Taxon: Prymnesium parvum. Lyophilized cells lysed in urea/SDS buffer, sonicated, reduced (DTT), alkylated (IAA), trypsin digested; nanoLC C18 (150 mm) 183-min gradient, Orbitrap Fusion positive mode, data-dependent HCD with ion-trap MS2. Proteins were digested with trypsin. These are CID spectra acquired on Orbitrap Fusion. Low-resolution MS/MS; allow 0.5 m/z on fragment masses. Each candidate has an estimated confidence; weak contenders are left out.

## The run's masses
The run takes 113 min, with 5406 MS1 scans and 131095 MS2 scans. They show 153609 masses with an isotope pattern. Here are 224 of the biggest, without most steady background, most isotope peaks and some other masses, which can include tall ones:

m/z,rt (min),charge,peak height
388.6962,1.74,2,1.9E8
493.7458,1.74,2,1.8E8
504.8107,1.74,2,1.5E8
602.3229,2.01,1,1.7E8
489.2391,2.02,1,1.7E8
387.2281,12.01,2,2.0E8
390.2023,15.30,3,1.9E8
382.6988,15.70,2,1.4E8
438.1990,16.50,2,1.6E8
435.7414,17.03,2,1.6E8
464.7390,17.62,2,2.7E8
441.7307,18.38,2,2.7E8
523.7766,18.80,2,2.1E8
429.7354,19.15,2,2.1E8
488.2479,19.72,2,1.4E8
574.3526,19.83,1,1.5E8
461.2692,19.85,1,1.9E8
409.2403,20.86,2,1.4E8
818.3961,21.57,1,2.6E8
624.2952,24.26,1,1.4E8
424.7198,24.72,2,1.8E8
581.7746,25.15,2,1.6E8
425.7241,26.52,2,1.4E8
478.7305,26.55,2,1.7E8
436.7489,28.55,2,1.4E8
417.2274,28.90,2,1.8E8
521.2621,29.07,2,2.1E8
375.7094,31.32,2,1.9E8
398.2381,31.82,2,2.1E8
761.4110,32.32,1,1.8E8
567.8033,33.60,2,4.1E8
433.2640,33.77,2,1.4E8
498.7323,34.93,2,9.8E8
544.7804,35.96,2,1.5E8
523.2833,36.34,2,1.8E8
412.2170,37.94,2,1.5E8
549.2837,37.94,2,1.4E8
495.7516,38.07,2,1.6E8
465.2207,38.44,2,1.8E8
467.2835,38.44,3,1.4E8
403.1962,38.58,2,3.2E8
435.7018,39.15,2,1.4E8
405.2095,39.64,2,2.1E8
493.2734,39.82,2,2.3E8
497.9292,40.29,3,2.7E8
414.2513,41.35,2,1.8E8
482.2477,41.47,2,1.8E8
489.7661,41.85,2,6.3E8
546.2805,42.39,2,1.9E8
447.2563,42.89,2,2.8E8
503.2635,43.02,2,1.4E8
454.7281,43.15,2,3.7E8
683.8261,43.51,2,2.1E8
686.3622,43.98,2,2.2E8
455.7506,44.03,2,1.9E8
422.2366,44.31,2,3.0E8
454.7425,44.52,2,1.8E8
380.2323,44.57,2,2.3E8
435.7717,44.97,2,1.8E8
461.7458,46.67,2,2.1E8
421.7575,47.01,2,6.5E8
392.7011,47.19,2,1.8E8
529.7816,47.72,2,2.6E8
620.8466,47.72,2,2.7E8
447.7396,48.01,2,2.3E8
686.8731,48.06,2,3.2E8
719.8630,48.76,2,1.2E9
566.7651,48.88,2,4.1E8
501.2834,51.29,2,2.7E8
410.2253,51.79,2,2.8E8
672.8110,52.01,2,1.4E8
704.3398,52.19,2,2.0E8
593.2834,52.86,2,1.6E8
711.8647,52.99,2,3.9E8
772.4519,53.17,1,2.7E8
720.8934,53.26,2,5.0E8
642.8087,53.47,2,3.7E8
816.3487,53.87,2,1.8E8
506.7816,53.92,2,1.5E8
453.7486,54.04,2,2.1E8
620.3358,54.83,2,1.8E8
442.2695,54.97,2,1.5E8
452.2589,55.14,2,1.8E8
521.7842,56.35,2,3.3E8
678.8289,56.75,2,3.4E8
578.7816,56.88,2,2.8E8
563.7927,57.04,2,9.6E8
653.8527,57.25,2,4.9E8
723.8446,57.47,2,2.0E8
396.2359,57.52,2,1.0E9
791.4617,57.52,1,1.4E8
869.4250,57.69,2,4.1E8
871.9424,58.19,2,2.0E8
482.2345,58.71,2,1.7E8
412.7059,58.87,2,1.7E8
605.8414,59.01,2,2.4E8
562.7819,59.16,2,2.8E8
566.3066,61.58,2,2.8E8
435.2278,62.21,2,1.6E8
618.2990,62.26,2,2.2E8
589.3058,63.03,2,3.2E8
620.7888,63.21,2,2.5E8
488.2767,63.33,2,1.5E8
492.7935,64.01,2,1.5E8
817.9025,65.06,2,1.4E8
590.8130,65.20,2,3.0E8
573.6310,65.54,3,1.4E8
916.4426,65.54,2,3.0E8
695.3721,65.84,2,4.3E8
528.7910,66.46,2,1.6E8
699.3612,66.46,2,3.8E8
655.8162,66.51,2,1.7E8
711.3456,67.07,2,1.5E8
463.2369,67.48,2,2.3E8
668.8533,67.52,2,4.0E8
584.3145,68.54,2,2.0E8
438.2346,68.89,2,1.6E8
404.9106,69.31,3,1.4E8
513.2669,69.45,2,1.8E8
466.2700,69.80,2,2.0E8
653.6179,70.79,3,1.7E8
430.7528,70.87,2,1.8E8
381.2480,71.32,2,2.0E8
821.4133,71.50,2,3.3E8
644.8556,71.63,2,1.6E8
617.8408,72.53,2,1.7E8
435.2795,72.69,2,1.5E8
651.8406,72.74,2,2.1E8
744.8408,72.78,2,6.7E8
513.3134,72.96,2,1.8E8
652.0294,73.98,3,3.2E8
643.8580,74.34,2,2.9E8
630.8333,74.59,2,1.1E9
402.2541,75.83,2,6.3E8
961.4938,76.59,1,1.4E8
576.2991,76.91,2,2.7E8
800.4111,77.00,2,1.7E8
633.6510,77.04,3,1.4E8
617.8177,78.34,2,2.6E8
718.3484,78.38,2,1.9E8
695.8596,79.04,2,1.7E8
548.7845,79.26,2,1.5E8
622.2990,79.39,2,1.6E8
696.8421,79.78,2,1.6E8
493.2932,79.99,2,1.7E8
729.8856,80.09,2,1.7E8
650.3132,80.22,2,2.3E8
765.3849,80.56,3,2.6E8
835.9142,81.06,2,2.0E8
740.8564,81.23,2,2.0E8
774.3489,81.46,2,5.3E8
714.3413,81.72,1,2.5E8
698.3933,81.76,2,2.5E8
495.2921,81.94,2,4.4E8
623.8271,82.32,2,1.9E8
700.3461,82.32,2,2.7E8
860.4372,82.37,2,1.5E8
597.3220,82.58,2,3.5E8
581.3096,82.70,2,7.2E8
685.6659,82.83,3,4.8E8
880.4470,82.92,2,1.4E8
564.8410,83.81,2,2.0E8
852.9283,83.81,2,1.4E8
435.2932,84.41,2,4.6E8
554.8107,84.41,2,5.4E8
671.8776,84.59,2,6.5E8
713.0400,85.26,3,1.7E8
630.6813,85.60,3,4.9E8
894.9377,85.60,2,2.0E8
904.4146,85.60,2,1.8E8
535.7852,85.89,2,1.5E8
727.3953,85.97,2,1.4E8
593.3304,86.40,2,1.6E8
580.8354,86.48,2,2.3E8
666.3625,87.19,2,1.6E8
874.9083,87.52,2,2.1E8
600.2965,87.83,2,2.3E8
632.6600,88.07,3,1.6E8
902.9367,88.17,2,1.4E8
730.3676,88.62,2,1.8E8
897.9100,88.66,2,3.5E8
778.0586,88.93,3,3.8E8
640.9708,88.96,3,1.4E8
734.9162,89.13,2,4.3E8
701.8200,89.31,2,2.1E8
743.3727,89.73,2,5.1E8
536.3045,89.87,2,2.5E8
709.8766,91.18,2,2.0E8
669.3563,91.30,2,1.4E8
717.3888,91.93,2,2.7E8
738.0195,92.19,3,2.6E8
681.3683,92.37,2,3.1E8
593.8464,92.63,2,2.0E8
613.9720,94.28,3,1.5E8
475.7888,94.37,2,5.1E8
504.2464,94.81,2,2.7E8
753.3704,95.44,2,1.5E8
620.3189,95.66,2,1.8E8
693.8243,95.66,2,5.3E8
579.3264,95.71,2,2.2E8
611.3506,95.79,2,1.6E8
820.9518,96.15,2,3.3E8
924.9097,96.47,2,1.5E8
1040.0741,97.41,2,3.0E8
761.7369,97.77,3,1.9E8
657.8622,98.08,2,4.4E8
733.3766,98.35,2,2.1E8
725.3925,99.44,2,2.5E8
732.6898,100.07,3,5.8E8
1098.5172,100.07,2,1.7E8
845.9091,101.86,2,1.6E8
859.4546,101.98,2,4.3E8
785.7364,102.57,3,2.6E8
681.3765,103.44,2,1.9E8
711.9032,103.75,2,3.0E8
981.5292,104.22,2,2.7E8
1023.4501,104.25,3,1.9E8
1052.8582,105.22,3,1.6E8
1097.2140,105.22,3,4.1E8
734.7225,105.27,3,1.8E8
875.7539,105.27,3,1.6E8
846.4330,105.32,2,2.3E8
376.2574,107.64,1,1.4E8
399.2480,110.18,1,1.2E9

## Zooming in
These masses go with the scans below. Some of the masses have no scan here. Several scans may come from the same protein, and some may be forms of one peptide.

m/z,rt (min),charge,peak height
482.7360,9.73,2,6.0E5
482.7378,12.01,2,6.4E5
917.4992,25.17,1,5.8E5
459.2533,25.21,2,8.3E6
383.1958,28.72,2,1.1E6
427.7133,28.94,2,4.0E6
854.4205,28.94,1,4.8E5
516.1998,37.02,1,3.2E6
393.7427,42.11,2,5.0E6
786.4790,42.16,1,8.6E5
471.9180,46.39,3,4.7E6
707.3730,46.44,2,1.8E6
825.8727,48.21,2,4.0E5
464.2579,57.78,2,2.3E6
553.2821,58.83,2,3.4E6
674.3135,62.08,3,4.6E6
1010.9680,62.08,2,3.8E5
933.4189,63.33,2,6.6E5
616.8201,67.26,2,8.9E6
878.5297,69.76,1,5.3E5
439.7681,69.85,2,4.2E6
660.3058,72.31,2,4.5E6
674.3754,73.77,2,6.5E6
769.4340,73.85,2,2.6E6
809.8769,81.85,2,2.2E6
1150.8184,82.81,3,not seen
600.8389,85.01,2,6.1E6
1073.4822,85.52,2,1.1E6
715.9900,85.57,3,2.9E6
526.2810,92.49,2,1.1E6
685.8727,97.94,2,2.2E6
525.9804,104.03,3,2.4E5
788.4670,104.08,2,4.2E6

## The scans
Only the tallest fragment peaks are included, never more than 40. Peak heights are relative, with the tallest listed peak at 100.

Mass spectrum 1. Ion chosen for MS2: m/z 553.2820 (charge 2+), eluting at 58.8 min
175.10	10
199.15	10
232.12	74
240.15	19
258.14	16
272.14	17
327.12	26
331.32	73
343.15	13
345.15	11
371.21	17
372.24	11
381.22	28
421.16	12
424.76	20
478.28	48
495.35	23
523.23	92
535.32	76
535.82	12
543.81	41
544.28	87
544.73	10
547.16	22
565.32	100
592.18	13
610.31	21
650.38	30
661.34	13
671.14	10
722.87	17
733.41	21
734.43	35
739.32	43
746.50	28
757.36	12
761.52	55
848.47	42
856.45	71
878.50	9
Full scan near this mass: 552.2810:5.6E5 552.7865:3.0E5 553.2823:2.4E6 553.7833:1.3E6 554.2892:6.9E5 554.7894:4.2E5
Match: EQSPVSFVGR
Certainty: 0.99
Lower-ranked matches: none close
Source protein: phosphoribosylformylglycinamidine synthase (AB1Y20_008975, A0AB34K323)
Fragment annotation: 175.10 = y1; 232.12 = y2; 331.32 = y3; 478.28 = y4; 565.32 = y5; 761.52 = y7; 381.22 = y7(2+); 848.47 = y8; 424.76 = y8(2+); 258.14 = b2; 345.15 = b3; 240.15 = b2-18; 327.12 = b3-18; 523.23 = b5-18; 610.31 = b6-18; 757.36 = b7-18; 856.45 = b8-18; 544.28 = prec-18(2+)

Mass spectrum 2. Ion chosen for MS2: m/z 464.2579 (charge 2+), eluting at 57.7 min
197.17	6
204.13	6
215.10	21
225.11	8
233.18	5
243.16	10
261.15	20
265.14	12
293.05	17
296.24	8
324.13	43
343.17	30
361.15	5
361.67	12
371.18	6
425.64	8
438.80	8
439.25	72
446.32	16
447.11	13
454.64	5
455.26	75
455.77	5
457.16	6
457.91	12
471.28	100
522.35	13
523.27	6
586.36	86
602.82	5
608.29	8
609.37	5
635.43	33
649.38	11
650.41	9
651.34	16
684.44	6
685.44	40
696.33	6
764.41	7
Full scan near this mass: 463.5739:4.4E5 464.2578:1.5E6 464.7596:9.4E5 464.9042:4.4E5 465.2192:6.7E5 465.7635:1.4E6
Match: EIVDPLGGK
Certainty: 0.99
Lower-ranked matches: none close
Source protein: phosphoribosylformylglycinamidine synthase (AB1Y20_008975, A0AB34K323)
Fragment annotation: 204.13 = y2; 261.15 = y3; 471.28 = y5; 586.36 = y6; 685.44 = y7; 343.17 = y7(2+); 243.16 = b2; 457.16 = b4; 225.11 = b2-18; 324.13 = b3-18; 439.25 = b4-18; 649.38 = b6-18; 764.41 = b8-17; 215.10 = a2; 696.33 = a7; 455.26 = prec-18(2+)

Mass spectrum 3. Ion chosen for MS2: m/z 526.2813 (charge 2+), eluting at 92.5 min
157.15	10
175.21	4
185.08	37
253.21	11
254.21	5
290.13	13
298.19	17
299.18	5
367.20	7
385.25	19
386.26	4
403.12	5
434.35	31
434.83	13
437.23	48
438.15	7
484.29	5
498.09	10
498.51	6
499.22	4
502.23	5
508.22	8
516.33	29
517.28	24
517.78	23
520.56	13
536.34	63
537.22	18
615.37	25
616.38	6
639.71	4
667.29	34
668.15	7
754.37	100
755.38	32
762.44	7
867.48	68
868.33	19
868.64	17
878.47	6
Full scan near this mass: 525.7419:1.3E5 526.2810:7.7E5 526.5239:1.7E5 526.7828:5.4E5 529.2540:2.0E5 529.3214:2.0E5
Match: LAISMVFDR
Certainty: 0.99
Lower-ranked matches: none close
Source protein: Uncharacterized protein (AB1Y20_006829, A0AB34IZZ9)
Fragment annotation: 175.21 = y1; 290.13 = y2; 437.23 = y3; 536.34 = y4; 667.29 = y5; 754.37 = y6; 867.48 = y7; 434.35 = y7(2+); 185.08 = b2; 298.19 = b3; 385.25 = b4; 516.33 = b5; 615.37 = b6; 762.44 = b7; 367.20 = b4-18; 157.15 = a2 or y1-18; 386.26 = b4 isotope; 438.15 = y3 isotope; 537.22 = y4 isotope; 616.38 = b6 isotope; 668.15 = y5 isotope; 755.38 = y6 isotope; 868.33 = y7 isotope

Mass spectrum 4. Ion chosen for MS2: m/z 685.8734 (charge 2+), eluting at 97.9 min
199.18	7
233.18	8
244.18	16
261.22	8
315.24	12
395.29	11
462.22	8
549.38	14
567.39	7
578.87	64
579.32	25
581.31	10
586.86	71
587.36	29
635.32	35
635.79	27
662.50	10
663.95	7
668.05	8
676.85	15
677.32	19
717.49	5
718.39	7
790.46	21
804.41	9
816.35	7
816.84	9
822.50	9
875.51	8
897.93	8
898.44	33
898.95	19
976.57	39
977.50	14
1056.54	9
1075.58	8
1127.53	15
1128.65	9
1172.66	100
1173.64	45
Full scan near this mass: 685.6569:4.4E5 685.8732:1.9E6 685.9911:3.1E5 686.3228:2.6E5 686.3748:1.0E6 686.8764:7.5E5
Match: TPPVWQLSFAPK
Certainty: 0.99
Lower-ranked matches: none close
Source protein: phosphoribosylformylglycinamidine synthase (AB1Y20_008975, A0AB34K323)
Fragment annotation: 244.18 = y2; 315.24 = y3; 462.22 = y4; 549.38 = y5; 662.50 = y6; 790.46 = y7; 976.57 = y8; 1075.58 = y9; 1172.66 = y10; 586.86 = y10(2+); 635.32 = y11(2+); 199.18 = b2; 395.29 = b4; 581.31 = b5; 822.50 = b7; 1056.54 = b9; 1127.53 = b10; 804.41 = b7-18; 676.85 = prec-18(2+); 977.50 = y8 isotope; 1128.65 = b10 isotope; 1173.64 = y10 isotope

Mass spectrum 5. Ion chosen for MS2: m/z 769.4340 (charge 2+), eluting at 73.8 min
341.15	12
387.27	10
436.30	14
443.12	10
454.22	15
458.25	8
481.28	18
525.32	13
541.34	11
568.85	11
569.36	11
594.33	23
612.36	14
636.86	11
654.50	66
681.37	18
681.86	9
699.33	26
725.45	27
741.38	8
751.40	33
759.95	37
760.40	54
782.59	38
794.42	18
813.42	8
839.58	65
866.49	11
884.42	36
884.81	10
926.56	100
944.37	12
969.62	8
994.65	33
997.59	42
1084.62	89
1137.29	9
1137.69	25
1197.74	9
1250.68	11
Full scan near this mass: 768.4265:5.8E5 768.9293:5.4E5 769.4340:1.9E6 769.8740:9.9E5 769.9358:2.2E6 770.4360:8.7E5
Match: PTAALSASGGAPVAVLR
Certainty: 0.99
Lower-ranked matches: none close
Source protein: phosphoribosylformylglycinamidine synthase (AB1Y20_008975, A0AB34K323)
Fragment annotation: 387.27 = y3; 458.25 = y4; 654.50 = y6; 725.45 = y7; 782.59 = y8; 839.58 = y9; 926.56 = y10; 997.59 = y11; 1084.62 = y12; 1197.74 = y13; 341.15 = b4; 454.22 = b5; 541.34 = b6; 612.36 = b7; 699.33 = b8; 813.42 = b10; 884.42 = b11; 1250.68 = b15; 436.30 = b5-18; 594.33 = b7-18; 681.37 = b8-18; 866.49 = b11-18; 760.40 = prec-18(2+)

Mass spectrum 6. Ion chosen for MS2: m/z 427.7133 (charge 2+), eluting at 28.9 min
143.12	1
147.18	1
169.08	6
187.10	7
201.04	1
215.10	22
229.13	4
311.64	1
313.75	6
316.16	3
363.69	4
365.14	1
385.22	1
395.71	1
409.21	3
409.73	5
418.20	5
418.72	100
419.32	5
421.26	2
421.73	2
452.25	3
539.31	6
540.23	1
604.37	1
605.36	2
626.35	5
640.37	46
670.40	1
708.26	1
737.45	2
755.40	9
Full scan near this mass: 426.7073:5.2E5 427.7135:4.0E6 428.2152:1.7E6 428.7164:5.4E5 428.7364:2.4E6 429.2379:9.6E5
Match: VDTSSAFK
Certainty: 0.99
Lower-ranked matches: none close
Source protein: phosphoribosylformylglycinamidine synthase (AB1Y20_008975, A0AB34K323)
Fragment annotation: 147.18 = y1; 452.25 = y4; 539.31 = y5; 640.37 = y6; 755.40 = y7; 215.10 = b2; 316.16 = b3; 737.45 = y7-18; 385.22 = b4-18; 187.10 = a2; 418.72 = prec-18(2+); 540.23 = y5 isotope

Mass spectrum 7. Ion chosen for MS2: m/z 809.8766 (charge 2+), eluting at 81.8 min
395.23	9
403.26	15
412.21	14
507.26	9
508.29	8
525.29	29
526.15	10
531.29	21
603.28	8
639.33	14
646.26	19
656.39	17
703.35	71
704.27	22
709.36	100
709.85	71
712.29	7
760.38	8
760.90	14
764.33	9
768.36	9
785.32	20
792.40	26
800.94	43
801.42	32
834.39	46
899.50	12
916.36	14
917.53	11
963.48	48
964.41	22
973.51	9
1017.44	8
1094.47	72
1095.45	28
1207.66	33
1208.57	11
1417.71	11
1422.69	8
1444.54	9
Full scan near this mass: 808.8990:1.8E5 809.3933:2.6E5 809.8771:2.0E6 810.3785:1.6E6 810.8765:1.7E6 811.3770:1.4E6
Match: NSPIIMEMGDQEVR
Certainty: 0.99
Lower-ranked matches: none close
Source protein: Uncharacterized protein (AB1Y20_006829, A0AB34IZZ9)
Fragment annotation: 403.26 = y3; 531.29 = y4; 646.26 = y5; 703.35 = y6; 834.39 = y7; 963.48 = y8; 1094.47 = y9; 1207.66 = y10; 1417.71 = y12; 709.36 = y12(2+); 412.21 = b4; 525.29 = b5; 656.39 = b6; 785.32 = b7; 916.36 = b8; 973.51 = b9; 1444.54 = b13; 395.23 = b4-17; 507.26 = b5-18; 639.33 = b6-17; 768.36 = b7-17; 899.50 = b8-17; 800.94 = prec-18(2+); 526.15 = b5 isotope; 704.27 = y6 isotope; 964.41 = y8 isotope; 1095.45 = y9 isotope; 1208.57 = y10 isotope

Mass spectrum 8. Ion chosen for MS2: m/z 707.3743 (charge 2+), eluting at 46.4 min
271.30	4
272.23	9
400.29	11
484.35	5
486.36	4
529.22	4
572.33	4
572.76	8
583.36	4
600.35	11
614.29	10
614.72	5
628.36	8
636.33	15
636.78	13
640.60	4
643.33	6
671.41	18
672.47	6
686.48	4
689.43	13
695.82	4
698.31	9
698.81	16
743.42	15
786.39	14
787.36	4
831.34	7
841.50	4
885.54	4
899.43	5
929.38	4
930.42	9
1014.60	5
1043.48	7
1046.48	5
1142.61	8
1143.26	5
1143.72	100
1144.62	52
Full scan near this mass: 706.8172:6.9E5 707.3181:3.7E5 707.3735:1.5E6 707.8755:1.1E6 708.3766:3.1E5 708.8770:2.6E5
Match: AAKPFLDAAEQPR
Certainty: 0.99
Lower-ranked matches: none close
Source protein: phosphoribosylformylglycinamidine synthase (AB1Y20_008975, A0AB34K323)
Fragment annotation: 272.23 = y2; 400.29 = y3; 529.22 = y4; 600.35 = y5; 671.41 = y6; 786.39 = y7; 899.43 = y8; 1046.48 = y9; 1143.72 = y10; 636.33 = y11(2+); 271.30 = b3; 628.36 = b6; 743.42 = b7; 885.54 = b9; 1014.60 = b10; 1142.61 = b11; 583.36 = y5-17; 698.31 = prec-18(2+); 672.47 = y6 isotope; 787.36 = y7 isotope; 1144.62 = y10 isotope

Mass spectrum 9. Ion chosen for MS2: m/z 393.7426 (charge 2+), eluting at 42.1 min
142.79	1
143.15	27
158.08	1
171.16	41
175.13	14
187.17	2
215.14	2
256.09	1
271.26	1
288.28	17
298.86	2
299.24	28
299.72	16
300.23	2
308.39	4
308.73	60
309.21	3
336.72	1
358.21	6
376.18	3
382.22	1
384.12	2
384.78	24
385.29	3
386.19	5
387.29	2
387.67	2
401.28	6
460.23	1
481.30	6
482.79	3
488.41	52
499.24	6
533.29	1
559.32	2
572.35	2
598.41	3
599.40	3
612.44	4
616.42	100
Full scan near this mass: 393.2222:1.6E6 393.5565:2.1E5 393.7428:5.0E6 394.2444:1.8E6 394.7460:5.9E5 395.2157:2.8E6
Match: AVQSLLR
Certainty: 0.95
Lower-ranked matches: none close
Source protein: phosphoribosylformylglycinamidine synthase (AB1Y20_008975, A0AB34K323)
Fragment annotation: 175.13 = y1; 288.28 = y2; 401.28 = y3; 488.41 = y4; 616.42 = y5; 308.73 = y5(2+); 171.16 = b2; 299.24 = b3; 386.19 = b4; 499.24 = b5; 612.44 = b6; 598.41 = y5-18; 599.40 = y5-17; 299.72 = y5-18(2+); 481.30 = b5-18; 143.15 = a2; 384.78 = prec-18(2+); 387.29 = b4 isotope

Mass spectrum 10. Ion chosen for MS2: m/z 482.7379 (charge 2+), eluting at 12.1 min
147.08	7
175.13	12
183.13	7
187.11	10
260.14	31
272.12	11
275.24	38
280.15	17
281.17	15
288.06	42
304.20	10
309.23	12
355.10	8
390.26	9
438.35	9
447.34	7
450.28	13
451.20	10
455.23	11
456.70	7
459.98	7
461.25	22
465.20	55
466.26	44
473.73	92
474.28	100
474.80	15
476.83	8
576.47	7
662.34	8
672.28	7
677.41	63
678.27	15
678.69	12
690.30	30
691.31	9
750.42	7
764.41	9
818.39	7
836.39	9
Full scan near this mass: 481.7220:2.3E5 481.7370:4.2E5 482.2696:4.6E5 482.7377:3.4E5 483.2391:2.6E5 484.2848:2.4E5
Match: TWTDADKK
Certainty: 0.99
Lower-ranked matches: none close
Source protein: Uncharacterized protein (AB1Y20_006829, A0AB34IZZ9)
Fragment annotation: 147.08 = y1; 275.24 = y2; 390.26 = y3; 461.25 = y4; 576.47 = y5; 677.41 = y6; 288.06 = b2; 690.30 = b6; 818.39 = b7; 672.28 = b6-18; 260.14 = a2; 662.34 = a6; 473.73 = prec-18(2+); 678.27 = y6 isotope; 691.31 = b6 isotope

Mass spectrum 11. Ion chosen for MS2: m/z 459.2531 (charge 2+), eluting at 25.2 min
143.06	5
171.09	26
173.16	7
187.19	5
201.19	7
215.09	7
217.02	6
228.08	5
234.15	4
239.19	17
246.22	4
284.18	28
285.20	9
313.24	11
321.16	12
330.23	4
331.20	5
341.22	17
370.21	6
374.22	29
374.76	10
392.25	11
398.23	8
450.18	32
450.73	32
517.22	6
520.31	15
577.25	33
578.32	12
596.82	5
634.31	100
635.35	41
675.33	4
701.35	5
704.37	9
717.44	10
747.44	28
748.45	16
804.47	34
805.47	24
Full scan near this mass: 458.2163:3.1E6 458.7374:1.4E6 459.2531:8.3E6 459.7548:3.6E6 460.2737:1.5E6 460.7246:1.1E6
Match: IGLGGGAASSK
Certainty: 0.99
Lower-ranked matches: none close
Source protein: phosphoribosylformylglycinamidine synthase (AB1Y20_008975, A0AB34K323)
Fragment annotation: 234.15 = y2; 321.16 = y3; 392.25 = y4; 520.31 = y6; 577.25 = y7; 634.31 = y8; 747.44 = y9; 804.47 = y10; 171.09 = b2; 284.18 = b3; 341.22 = b4; 398.23 = b5; 217.02 = y2-17; 143.06 = a2; 313.24 = a4; 370.21 = a5; 374.22 = y4-18 or y9(2+); 450.18 = prec-18(2+); 578.32 = y7 isotope; 635.35 = y8 isotope; 748.45 = y9 isotope

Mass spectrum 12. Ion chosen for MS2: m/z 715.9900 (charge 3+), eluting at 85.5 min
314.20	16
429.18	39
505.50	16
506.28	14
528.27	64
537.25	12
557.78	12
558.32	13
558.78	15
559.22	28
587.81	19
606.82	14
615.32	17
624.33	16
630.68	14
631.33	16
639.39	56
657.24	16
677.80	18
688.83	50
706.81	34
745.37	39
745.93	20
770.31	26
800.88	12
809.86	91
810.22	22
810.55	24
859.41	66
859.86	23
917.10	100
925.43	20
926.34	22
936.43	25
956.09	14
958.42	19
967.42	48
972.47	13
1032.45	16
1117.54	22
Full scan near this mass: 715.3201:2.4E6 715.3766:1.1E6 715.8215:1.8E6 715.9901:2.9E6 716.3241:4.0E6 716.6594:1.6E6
Match: DPTDVELFDIGQSNSEHSR
Certainty: 0.99
Lower-ranked matches: none close
Source protein: phosphoribosylformylglycinamidine synthase (AB1Y20_008975, A0AB34K323)
Fragment annotation: 615.32 = y5; 557.78 = y10(2+); 688.83 = y12(2+); 745.37 = y13(2+); 859.41 = y15(2+); 917.10 = y16(2+); 967.42 = y17(2+); 677.80 = y18(3+); 314.20 = b3; 429.18 = b4; 657.24 = b6; 770.31 = b7; 1032.45 = b9; 926.34 = y8-18; 958.42 = y17-18(2+); 528.27 = y4 or b5; 800.88 = b15-18(2+) or y14-18(2+); 809.86 = y14(2+) or b15(2+)

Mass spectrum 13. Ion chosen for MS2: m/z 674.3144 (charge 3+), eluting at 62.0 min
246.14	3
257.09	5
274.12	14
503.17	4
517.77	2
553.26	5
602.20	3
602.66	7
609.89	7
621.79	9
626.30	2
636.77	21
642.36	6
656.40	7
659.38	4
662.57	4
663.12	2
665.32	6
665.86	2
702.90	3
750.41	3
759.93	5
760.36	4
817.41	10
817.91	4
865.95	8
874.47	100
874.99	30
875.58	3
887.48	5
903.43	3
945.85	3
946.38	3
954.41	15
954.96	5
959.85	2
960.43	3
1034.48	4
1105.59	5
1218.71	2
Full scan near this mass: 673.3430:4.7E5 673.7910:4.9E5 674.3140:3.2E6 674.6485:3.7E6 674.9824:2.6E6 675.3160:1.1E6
Match: LC[+57.0215]NDNSVIAFHDNSSSIK
Certainty: 0.99
Lower-ranked matches: none close
Source protein: phosphoribosylformylglycinamidine synthase (AB1Y20_008975, A0AB34K323)
Fragment annotation: 750.41 = y7; 887.48 = y8; 1034.48 = y9; 517.77 = y9(2+); 1105.59 = y10; 553.26 = y10(2+); 1218.71 = y11; 609.89 = y11(2+); 659.38 = y12(2+); 702.90 = y13(2+); 759.93 = y14(2+); 817.41 = y15(2+); 874.47 = y16(2+); 954.41 = y17(2+); 274.12 = b2; 503.17 = b4; 246.14 = a2; 636.77 = b11(2+) or y17(3+)

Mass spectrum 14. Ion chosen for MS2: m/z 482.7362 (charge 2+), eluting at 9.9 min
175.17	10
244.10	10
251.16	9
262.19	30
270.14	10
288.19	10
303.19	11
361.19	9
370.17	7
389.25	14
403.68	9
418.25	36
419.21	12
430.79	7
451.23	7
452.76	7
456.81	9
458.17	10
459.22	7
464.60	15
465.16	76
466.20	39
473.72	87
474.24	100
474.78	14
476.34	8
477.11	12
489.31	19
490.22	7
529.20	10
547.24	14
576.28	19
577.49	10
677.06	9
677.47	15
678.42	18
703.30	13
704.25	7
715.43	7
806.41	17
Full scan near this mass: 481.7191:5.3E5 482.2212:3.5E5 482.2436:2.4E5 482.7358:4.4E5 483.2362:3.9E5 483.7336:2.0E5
Match: ASETSAGVSR
Certainty: 0.99
Lower-ranked matches: none close
Source protein: NADPH--hemoprotein reductase (AB1Y20_009915, A0AB34K3F1)
Fragment annotation: 175.17 = y1; 262.19 = y2; 361.19 = y3; 418.25 = y4; 489.31 = y5; 576.28 = y6; 677.47 = y7; 806.41 = y8; 403.68 = y8(2+); 288.19 = b3; 389.25 = b4; 476.34 = b5; 547.24 = b6; 703.30 = b8; 270.14 = b3-18; 458.17 = b5-18; 529.20 = b6-18; 473.72 = prec-18(2+); 419.21 = y4 isotope; 490.22 = y5 isotope; 704.25 = b8 isotope

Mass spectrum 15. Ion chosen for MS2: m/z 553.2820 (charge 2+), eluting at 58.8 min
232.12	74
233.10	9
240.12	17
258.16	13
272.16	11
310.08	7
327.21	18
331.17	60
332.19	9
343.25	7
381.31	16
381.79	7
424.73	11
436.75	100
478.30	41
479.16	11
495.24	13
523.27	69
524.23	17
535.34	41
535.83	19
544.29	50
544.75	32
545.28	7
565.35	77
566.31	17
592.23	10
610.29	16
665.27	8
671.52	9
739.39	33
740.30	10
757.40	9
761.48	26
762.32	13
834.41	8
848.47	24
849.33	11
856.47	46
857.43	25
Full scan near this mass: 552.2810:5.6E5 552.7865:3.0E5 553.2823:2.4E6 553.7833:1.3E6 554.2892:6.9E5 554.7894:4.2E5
The same precursor as scan 1 and at about the same time. Shared peaks include scan 1's y2, y3, y4, y5, y7, y7(2+), y8 and y8(2+).
Match: EQSPVSFVGR
Certainty: 0.99
Lower-ranked matches: none close
Source protein: phosphoribosylformylglycinamidine synthase (AB1Y20_008975, A0AB34K323)
Fragment annotation: 232.12 = y2; 331.17 = y3; 478.30 = y4; 565.35 = y5; 761.48 = y7; 381.31 = y7(2+); 848.47 = y8; 424.73 = y8(2+); 258.16 = b2; 240.12 = b2-18; 327.21 = b3-18; 523.27 = b5-18; 610.29 = b6-18; 757.40 = b7-18; 856.47 = b8-18; 544.29 = prec-18(2+); 479.16 = y4 isotope; 566.31 = y5 isotope; 762.32 = y7 isotope; 849.33 = y8 isotope

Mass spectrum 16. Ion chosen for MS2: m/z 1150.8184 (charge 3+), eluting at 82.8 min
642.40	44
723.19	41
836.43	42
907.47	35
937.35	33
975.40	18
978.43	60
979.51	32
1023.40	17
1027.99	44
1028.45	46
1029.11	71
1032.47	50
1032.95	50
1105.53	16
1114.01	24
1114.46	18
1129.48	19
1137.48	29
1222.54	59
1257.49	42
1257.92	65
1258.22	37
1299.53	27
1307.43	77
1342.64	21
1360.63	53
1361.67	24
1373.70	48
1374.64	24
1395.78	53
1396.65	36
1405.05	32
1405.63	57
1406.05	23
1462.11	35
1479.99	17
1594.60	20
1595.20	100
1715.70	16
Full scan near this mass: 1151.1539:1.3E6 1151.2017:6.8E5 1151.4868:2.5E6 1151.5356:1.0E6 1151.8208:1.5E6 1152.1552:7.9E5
Match: YVDDC[+57.0215]NAVAESYPHNPNGSPDGIAALC[+57.0215]SEDGR
Certainty: 0.90
Lower-ranked matches: none close
Source protein: phosphoribosylformylglycinamidine synthase (AB1Y20_008975, A0AB34K323)
Fragment annotation: 723.19 = y6; 836.43 = y7; 907.47 = y8; 978.43 = y9; 1360.63 = y13; 1715.70 = y17; 1032.95 = y20(2+); 1114.01 = y21(2+); 1257.92 = y24(2+); 1307.43 = y25(2+); 1479.99 = y28(2+); 1594.60 = y30(2+); 937.35 = b8; 1137.48 = b10; 1023.40 = y20-18(2+); 975.40 = y19-17(2+) or y19-18(2+); 1299.53 = b25-17(2+) or b25-18(2+); 1342.64 = y26(2+) or y13-18; 979.51 = y9 isotope; 1361.67 = y13 isotope

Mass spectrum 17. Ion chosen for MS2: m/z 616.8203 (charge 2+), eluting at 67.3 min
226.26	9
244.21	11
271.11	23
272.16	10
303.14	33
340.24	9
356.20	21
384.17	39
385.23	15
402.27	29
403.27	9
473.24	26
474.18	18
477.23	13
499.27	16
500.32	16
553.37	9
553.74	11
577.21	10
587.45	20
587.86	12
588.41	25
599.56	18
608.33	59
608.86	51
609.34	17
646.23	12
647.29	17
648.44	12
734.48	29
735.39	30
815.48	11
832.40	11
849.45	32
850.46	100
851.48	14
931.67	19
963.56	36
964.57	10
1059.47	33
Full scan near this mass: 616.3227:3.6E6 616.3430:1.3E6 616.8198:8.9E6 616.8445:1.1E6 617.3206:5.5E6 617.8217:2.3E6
Match: GAAALDFNAVQR
Certainty: 0.99
Lower-ranked matches: none close
Source protein: phosphoribosylformylglycinamidine synthase (AB1Y20_008975, A0AB34K323)
Fragment annotation: 303.14 = y2; 402.27 = y3; 473.24 = y4; 587.45 = y5; 734.48 = y6; 849.45 = y7; 588.41 = y11(2+); 271.11 = b4; 384.17 = b5; 499.27 = b6; 646.23 = b7; 832.40 = y7-17; 356.20 = a5; 403.27 = y3 isotope

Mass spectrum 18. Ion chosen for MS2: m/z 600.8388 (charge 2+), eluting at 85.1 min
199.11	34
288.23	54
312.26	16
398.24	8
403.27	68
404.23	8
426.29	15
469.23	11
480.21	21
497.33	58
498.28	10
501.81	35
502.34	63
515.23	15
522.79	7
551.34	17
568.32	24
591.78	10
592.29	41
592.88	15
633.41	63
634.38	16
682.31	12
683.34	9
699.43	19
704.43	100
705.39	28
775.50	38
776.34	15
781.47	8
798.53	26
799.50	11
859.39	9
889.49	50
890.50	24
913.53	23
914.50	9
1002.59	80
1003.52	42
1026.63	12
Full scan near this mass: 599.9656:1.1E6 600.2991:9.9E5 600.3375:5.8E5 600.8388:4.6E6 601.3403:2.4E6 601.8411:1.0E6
Match: VVLNAAMVDLR
Certainty: 0.99
Lower-ranked matches: none close
Source protein: phosphoribosylformylglycinamidine synthase (AB1Y20_008975, A0AB34K323)
Fragment annotation: 288.23 = y2; 403.27 = y3; 502.34 = y4; 633.41 = y5; 704.43 = y6; 775.50 = y7; 889.49 = y8; 1002.59 = y9; 501.81 = y9(2+); 199.11 = b2; 312.26 = b3; 426.29 = b4; 497.33 = b5; 568.32 = b6; 699.43 = b7; 798.53 = b8; 913.53 = b9; 1026.63 = b10; 682.31 = b7-17; 781.47 = b8-17; 398.24 = a4; 551.34 = b6-17 or y10(2+); 592.29 = prec-18(2+); 404.23 = y3 isotope; 498.28 = b5 isotope; 634.38 = y5 isotope; 705.39 = y6 isotope; 776.34 = y7 isotope; 799.50 = b8 isotope; 890.50 = y8 isotope; 914.50 = b9 isotope; 1003.52 = y9 isotope

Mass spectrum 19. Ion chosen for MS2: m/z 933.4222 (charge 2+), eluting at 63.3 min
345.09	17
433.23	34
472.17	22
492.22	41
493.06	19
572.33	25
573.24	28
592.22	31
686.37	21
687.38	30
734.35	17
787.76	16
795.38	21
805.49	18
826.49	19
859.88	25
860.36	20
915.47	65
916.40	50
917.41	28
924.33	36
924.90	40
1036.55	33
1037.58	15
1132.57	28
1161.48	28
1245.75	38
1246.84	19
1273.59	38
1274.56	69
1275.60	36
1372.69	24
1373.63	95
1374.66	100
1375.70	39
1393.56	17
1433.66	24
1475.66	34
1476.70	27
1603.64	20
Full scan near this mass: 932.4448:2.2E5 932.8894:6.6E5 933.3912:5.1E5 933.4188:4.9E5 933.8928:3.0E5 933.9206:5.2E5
Match: LYRPAEADSELETGGEE
Certainty: 0.99
Lower-ranked matches: none close
Source protein: Uncharacterized protein (AB1Y20_010253, A0AB34K7T9)
Fragment annotation: 492.22 = y5; 734.35 = y7; 1433.66 = y14; 433.23 = b3; 1132.57 = b10; 1245.75 = b11; 1374.66 = b12; 1475.66 = b13; 859.88 = b16(2+); 795.38 = y15(2+) or b15(2+); 924.90 = prec-18(2+); 1246.84 = b11 isotope; 1375.70 = b12 isotope; 1476.70 = b13 isotope

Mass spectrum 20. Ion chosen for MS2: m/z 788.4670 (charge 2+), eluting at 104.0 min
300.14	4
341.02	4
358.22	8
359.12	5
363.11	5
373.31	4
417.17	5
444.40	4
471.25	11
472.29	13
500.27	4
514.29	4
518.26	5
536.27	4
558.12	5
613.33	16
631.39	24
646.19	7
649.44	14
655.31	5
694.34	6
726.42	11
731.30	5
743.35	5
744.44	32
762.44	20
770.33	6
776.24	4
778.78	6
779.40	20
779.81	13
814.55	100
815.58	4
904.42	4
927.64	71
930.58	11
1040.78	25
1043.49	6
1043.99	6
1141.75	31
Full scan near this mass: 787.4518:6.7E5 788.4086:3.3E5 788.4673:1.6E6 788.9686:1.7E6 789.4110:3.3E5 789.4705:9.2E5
Match: FTSVTILPSSAVLLK
Certainty: 0.99
Lower-ranked matches: none close
Source protein: phosphoribosylformylglycinamidine synthase (AB1Y20_008975, A0AB34K323)
Fragment annotation: 373.31 = y3; 472.29 = y4; 814.55 = y8; 927.64 = y9; 1040.78 = y10; 1141.75 = y11; 536.27 = b5; 649.44 = b6; 762.44 = b7; 417.17 = b4-18; 518.26 = b5-18; 631.39 = b6-18; 744.44 = b7-18; 779.40 = prec-18(2+); 815.58 = y8 isotope

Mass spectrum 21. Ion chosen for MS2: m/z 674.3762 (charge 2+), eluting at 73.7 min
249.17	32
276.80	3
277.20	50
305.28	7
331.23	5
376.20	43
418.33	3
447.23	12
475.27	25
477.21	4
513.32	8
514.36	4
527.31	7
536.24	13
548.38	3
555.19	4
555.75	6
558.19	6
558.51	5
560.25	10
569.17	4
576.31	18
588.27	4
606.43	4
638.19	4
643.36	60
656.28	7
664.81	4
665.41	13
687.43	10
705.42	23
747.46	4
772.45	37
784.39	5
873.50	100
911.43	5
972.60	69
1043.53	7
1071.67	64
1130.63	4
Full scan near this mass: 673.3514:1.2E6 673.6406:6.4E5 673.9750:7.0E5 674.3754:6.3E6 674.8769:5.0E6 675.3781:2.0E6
Match: YLVVTEPQLSAK
Certainty: 0.99
Lower-ranked matches: none close
Source protein: phosphoribosylformylglycinamidine synthase (AB1Y20_008975, A0AB34K323)
Fragment annotation: 305.28 = y3; 418.33 = y4; 643.36 = y6; 772.45 = y7; 873.50 = y8; 972.60 = y9; 1071.67 = y10; 536.24 = y10(2+); 277.20 = b2; 376.20 = b3; 475.27 = b4; 576.31 = b5; 705.42 = b6; 1043.53 = b9; 1130.63 = b10; 527.31 = y10-18(2+); 687.43 = b6-18; 784.39 = b7-18; 249.17 = a2; 447.23 = a4; 548.38 = a5; 665.41 = prec-18(2+)

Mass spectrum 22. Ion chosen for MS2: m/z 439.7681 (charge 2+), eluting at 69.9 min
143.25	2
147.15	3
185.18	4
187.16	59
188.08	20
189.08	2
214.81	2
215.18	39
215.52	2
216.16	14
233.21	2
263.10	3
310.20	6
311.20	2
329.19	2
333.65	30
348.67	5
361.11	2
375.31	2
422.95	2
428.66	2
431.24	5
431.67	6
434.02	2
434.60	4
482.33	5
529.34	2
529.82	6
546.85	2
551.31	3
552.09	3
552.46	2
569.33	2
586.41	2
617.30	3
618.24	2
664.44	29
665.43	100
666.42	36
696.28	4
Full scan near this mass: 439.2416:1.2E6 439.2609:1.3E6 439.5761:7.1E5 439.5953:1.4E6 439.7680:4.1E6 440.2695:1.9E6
Match: TILQLYK
Certainty: 0.99
Lower-ranked matches: none close
Source protein: phosphoribosylformylglycinamidine synthase (AB1Y20_008975, A0AB34K323)
Fragment annotation: 147.15 = y1; 664.44 = y5; 215.18 = b2; 569.33 = b5; 187.16 = a2

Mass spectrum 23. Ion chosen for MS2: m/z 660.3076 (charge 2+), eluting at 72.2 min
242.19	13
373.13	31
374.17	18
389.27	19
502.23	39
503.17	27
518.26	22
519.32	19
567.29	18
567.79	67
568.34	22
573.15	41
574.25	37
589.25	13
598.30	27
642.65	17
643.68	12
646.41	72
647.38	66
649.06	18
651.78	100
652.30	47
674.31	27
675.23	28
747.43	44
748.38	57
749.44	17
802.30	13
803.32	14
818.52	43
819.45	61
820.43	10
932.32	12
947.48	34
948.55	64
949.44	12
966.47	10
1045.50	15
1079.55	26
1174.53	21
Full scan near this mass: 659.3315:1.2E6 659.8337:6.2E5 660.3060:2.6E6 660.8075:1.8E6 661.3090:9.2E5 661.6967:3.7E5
Match: DAWEATGAELEK
Certainty: 0.99
Lower-ranked matches: none close
Source protein: phosphoribosylformylglycinamidine synthase (AB1Y20_008975, A0AB34K323)
Fragment annotation: 389.27 = y3; 518.26 = y4; 589.25 = y5; 646.41 = y6; 747.43 = y7; 818.52 = y8; 947.48 = y9; 567.29 = y10(2+); 373.13 = b3; 502.23 = b4; 573.15 = b5; 674.31 = b6; 802.30 = b8; 652.30 = prec-17(2+)

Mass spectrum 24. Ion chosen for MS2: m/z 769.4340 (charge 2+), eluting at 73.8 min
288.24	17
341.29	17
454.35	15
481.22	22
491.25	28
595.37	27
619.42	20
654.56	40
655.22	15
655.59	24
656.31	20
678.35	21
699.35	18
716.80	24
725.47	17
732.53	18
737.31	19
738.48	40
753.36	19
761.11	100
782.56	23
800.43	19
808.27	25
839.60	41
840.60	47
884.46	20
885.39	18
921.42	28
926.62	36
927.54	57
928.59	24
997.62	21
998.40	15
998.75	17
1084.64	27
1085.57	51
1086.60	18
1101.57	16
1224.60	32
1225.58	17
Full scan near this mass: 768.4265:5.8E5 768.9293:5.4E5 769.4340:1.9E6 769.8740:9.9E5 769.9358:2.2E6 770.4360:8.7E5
The same precursor as scan 5 and at about the same time. Shared peaks include that scan's b11, y6, y7, y8, y9, y10, y11 and y12.
Match: PTAALSASGGAPVAVLR
Certainty: 0.99
Lower-ranked matches: none close
Source protein: phosphoribosylformylglycinamidine synthase (AB1Y20_008975, A0AB34K323)
Fragment annotation: 288.24 = y2; 654.56 = y6; 725.47 = y7; 782.56 = y8; 839.60 = y9; 926.62 = y10; 997.62 = y11; 1084.64 = y12; 341.29 = b4; 454.35 = b5; 699.35 = b8; 884.46 = b11; 595.37 = b7-17; 738.48 = b9-18

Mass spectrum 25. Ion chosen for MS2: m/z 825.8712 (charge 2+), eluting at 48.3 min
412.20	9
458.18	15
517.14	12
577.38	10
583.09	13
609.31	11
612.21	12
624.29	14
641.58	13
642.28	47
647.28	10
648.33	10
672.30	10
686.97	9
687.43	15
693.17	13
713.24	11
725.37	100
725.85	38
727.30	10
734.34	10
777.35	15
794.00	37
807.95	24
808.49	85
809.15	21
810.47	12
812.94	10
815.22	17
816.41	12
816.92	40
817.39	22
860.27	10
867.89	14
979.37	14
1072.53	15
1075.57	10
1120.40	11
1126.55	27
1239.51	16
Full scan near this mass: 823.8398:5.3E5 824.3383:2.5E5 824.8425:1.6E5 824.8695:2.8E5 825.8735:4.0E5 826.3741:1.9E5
Against scan 7, this peptide measures about 31.99 Da heavier. Shared peaks include that scan's b4. Shifted by that mass, divided by the ion's charge: that scan's y9 to 1126.55, y10 to 1239.51, y12(2+) to 725.37.
Match: NSPIIM[+15.9949]EM[+15.9949]GDQEVR
Certainty: 0.90
Lower-ranked matches: none close
Source protein: Uncharacterized protein (AB1Y20_006829, A0AB34IZZ9)
Fragment annotation: 979.37 = y8; 1126.55 = y9; 1239.51 = y10; 725.37 = y12(2+); 412.20 = b4; 672.30 = b6; 1120.40 = b10; 816.92 = prec-18(2+)

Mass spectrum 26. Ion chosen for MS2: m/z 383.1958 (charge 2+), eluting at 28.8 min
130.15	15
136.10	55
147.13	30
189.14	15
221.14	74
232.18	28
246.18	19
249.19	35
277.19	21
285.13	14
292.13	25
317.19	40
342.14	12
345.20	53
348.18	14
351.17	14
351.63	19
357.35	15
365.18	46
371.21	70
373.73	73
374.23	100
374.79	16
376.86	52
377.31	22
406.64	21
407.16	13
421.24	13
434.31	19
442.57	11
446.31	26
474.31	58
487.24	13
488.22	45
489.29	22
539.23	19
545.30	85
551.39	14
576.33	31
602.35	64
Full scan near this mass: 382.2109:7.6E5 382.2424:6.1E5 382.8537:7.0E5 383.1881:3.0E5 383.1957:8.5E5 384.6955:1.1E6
Match: YGAELGR
Certainty: 0.80
Lower-ranked matches: YGADALR (confidence 0.15); GYAEVAR (confidence 0.05)
The fragments do not clearly separate these candidates.
Source protein: Tyrosine specific protein phosphatases domain-containing protein (AB1Y20_017956, A0AB34JMQ2), if the peptide is right
Fragment annotation under the best match: 232.18 = y2; 345.20 = y3; 474.31 = y4; 545.30 = y5; 602.35 = y6; 221.14 = b2; 292.13 = b3; 421.24 = b4; 374.23 = prec-18(2+)

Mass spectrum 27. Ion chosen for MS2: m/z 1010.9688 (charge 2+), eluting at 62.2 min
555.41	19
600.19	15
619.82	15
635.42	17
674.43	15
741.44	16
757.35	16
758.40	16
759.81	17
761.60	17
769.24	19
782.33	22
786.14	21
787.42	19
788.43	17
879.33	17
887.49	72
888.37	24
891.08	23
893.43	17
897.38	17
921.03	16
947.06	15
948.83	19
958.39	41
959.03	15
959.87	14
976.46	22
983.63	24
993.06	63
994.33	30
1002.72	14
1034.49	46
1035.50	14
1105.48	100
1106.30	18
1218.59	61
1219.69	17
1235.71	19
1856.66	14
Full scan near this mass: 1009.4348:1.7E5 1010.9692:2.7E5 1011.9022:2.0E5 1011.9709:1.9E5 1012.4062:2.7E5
Same neutral mass as scan 13, in a different charge state and at about the same time. Recurring here: that scan's y8, y9, y10, y11 and y14(2+).
Match: LC[+57.0215]NDNSVIAFHDNSSSIK
Certainty: 0.90
Lower-ranked matches: none close
Source protein: phosphoribosylformylglycinamidine synthase (AB1Y20_008975, A0AB34K323)
Fragment annotation: 635.42 = y6; 887.49 = y8; 1034.49 = y9; 1105.48 = y10; 1218.59 = y11; 759.81 = y14(2+); 600.19 = b5-17; 1035.50 = y9 isotope; 1106.30 = y10 isotope; 1219.69 = y11 isotope

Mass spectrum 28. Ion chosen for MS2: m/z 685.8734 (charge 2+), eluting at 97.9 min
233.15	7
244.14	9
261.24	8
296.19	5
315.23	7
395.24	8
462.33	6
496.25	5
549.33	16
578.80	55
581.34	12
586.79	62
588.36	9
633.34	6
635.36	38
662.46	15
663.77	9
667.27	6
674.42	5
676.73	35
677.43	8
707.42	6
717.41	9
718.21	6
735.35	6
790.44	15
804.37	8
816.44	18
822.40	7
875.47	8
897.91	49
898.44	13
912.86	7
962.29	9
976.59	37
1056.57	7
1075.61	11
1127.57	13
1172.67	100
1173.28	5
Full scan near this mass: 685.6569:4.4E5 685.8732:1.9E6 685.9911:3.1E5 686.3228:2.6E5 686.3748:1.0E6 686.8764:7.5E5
The same precursor as scan 4 and at about the same time. The peaks in common include scan 4's y5, y6, y7, y8, y9, y10, y10(2+) and y11(2+).
Match: TPPVWQLSFAPK
Certainty: 0.99
Lower-ranked matches: none close
Source protein: phosphoribosylformylglycinamidine synthase (AB1Y20_008975, A0AB34K323)
Fragment annotation: 244.14 = y2; 315.23 = y3; 462.33 = y4; 549.33 = y5; 662.46 = y6; 790.44 = y7; 976.59 = y8; 1075.61 = y9; 1172.67 = y10; 586.79 = y10(2+); 635.36 = y11(2+); 296.19 = b3; 395.24 = b4; 581.34 = b5; 822.40 = b7; 1056.57 = b9; 1127.57 = b10; 804.37 = b7-18; 676.73 = prec-18(2+)

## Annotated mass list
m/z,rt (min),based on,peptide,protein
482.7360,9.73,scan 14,ASETSAGVSR,NADPH--hemoprotein reductase (A0AB34K3F1)
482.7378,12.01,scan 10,TWTDADKK,Uncharacterized protein (A0AB34IZZ9)
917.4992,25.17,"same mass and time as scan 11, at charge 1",IGLGGGAASSK,phosphoribosylformylglycinamidine synthase (A0AB34K323)
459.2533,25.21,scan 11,IGLGGGAASSK,phosphoribosylformylglycinamidine synthase (A0AB34K323)
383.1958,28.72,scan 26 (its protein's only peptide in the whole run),YGAELGR (uncertain),"Tyrosine specific protein phosphatases domain-containing protein (A0AB34JMQ2), if the peptide is right (rests on one peptide)"
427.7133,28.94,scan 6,VDTSSAFK,phosphoribosylformylglycinamidine synthase (A0AB34K323)
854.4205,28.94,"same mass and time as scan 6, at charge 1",VDTSSAFK,phosphoribosylformylglycinamidine synthase (A0AB34K323)
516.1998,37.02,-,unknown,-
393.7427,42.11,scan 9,AVQSLLR,phosphoribosylformylglycinamidine synthase (A0AB34K323)
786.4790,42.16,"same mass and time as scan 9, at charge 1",AVQSLLR,phosphoribosylformylglycinamidine synthase (A0AB34K323)
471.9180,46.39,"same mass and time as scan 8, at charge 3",AAKPFLDAAEQPR,phosphoribosylformylglycinamidine synthase (A0AB34K323)
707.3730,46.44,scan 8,AAKPFLDAAEQPR,phosphoribosylformylglycinamidine synthase (A0AB34K323)
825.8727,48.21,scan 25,NSPIIM[+15.9949]EM[+15.9949]GDQEVR,Uncharacterized protein (A0AB34IZZ9)
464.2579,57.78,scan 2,EIVDPLGGK,phosphoribosylformylglycinamidine synthase (A0AB34K323)
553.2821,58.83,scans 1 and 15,EQSPVSFVGR,phosphoribosylformylglycinamidine synthase (A0AB34K323)
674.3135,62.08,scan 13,LC[+57.0215]NDNSVIAFHDNSSSIK,phosphoribosylformylglycinamidine synthase (A0AB34K323)
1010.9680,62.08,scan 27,LC[+57.0215]NDNSVIAFHDNSSSIK,phosphoribosylformylglycinamidine synthase (A0AB34K323)
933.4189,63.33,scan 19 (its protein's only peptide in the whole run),LYRPAEADSELETGGEE,Uncharacterized protein (A0AB34K7T9) (rests on one peptide)
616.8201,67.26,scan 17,GAAALDFNAVQR,phosphoribosylformylglycinamidine synthase (A0AB34K323)
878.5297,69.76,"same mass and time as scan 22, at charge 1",TILQLYK,phosphoribosylformylglycinamidine synthase (A0AB34K323)
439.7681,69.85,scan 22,TILQLYK,phosphoribosylformylglycinamidine synthase (A0AB34K323)
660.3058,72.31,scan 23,DAWEATGAELEK,phosphoribosylformylglycinamidine synthase (A0AB34K323)
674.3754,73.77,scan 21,YLVVTEPQLSAK,phosphoribosylformylglycinamidine synthase (A0AB34K323)
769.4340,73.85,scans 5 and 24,PTAALSASGGAPVAVLR,phosphoribosylformylglycinamidine synthase (A0AB34K323)
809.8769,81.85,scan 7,NSPIIMEMGDQEVR,Uncharacterized protein (A0AB34IZZ9)
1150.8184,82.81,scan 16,YVDDC[+57.0215]NAVAESYPHNPNGSPDGIAALC[+57.0215]SEDGR,phosphoribosylformylglycinamidine synthase (A0AB34K323)
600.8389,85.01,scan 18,VVLNAAMVDLR,phosphoribosylformylglycinamidine synthase (A0AB34K323)
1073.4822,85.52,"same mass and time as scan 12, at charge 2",DPTDVELFDIGQSNSEHSR,phosphoribosylformylglycinamidine synthase (A0AB34K323)
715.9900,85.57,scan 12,DPTDVELFDIGQSNSEHSR,phosphoribosylformylglycinamidine synthase (A0AB34K323)
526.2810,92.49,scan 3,LAISMVFDR,Uncharacterized protein (A0AB34IZZ9)
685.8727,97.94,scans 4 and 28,TPPVWQLSFAPK,phosphoribosylformylglycinamidine synthase (A0AB34K323)
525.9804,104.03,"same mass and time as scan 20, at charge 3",FTSVTILPSSAVLLK,phosphoribosylformylglycinamidine synthase (A0AB34K323)
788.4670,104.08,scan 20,FTSVTILPSSAVLLK,phosphoribosylformylglycinamidine synthase (A0AB34K323)

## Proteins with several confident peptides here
- Scans 1, 2, 4, 5, 6, 8, 9, 11, 12, 13, 15, 16, 17, 18, 20, 21, 22, 23, 24, 27 and 28: 17 peptides of phosphoribosylformylglycinamidine synthase (AB1Y20_008975, A0AB34K323). These scans cover residues 12-18, 130-141, 218-236, 267-284, 296-303, 466-476, 483-494, 536-544, 590-599, 885-891, 987-1009, 1028-1056, 1163-1175, 1188-1202 and 1241-1272 of its 1318 residues.
- Scans 3, 7, 10 and 25: 3 peptides of Uncharacterized protein (AB1Y20_006829, A0AB34IZZ9). These scans cover residues 33-41, 132-139 and 202-215 of its 300 residues.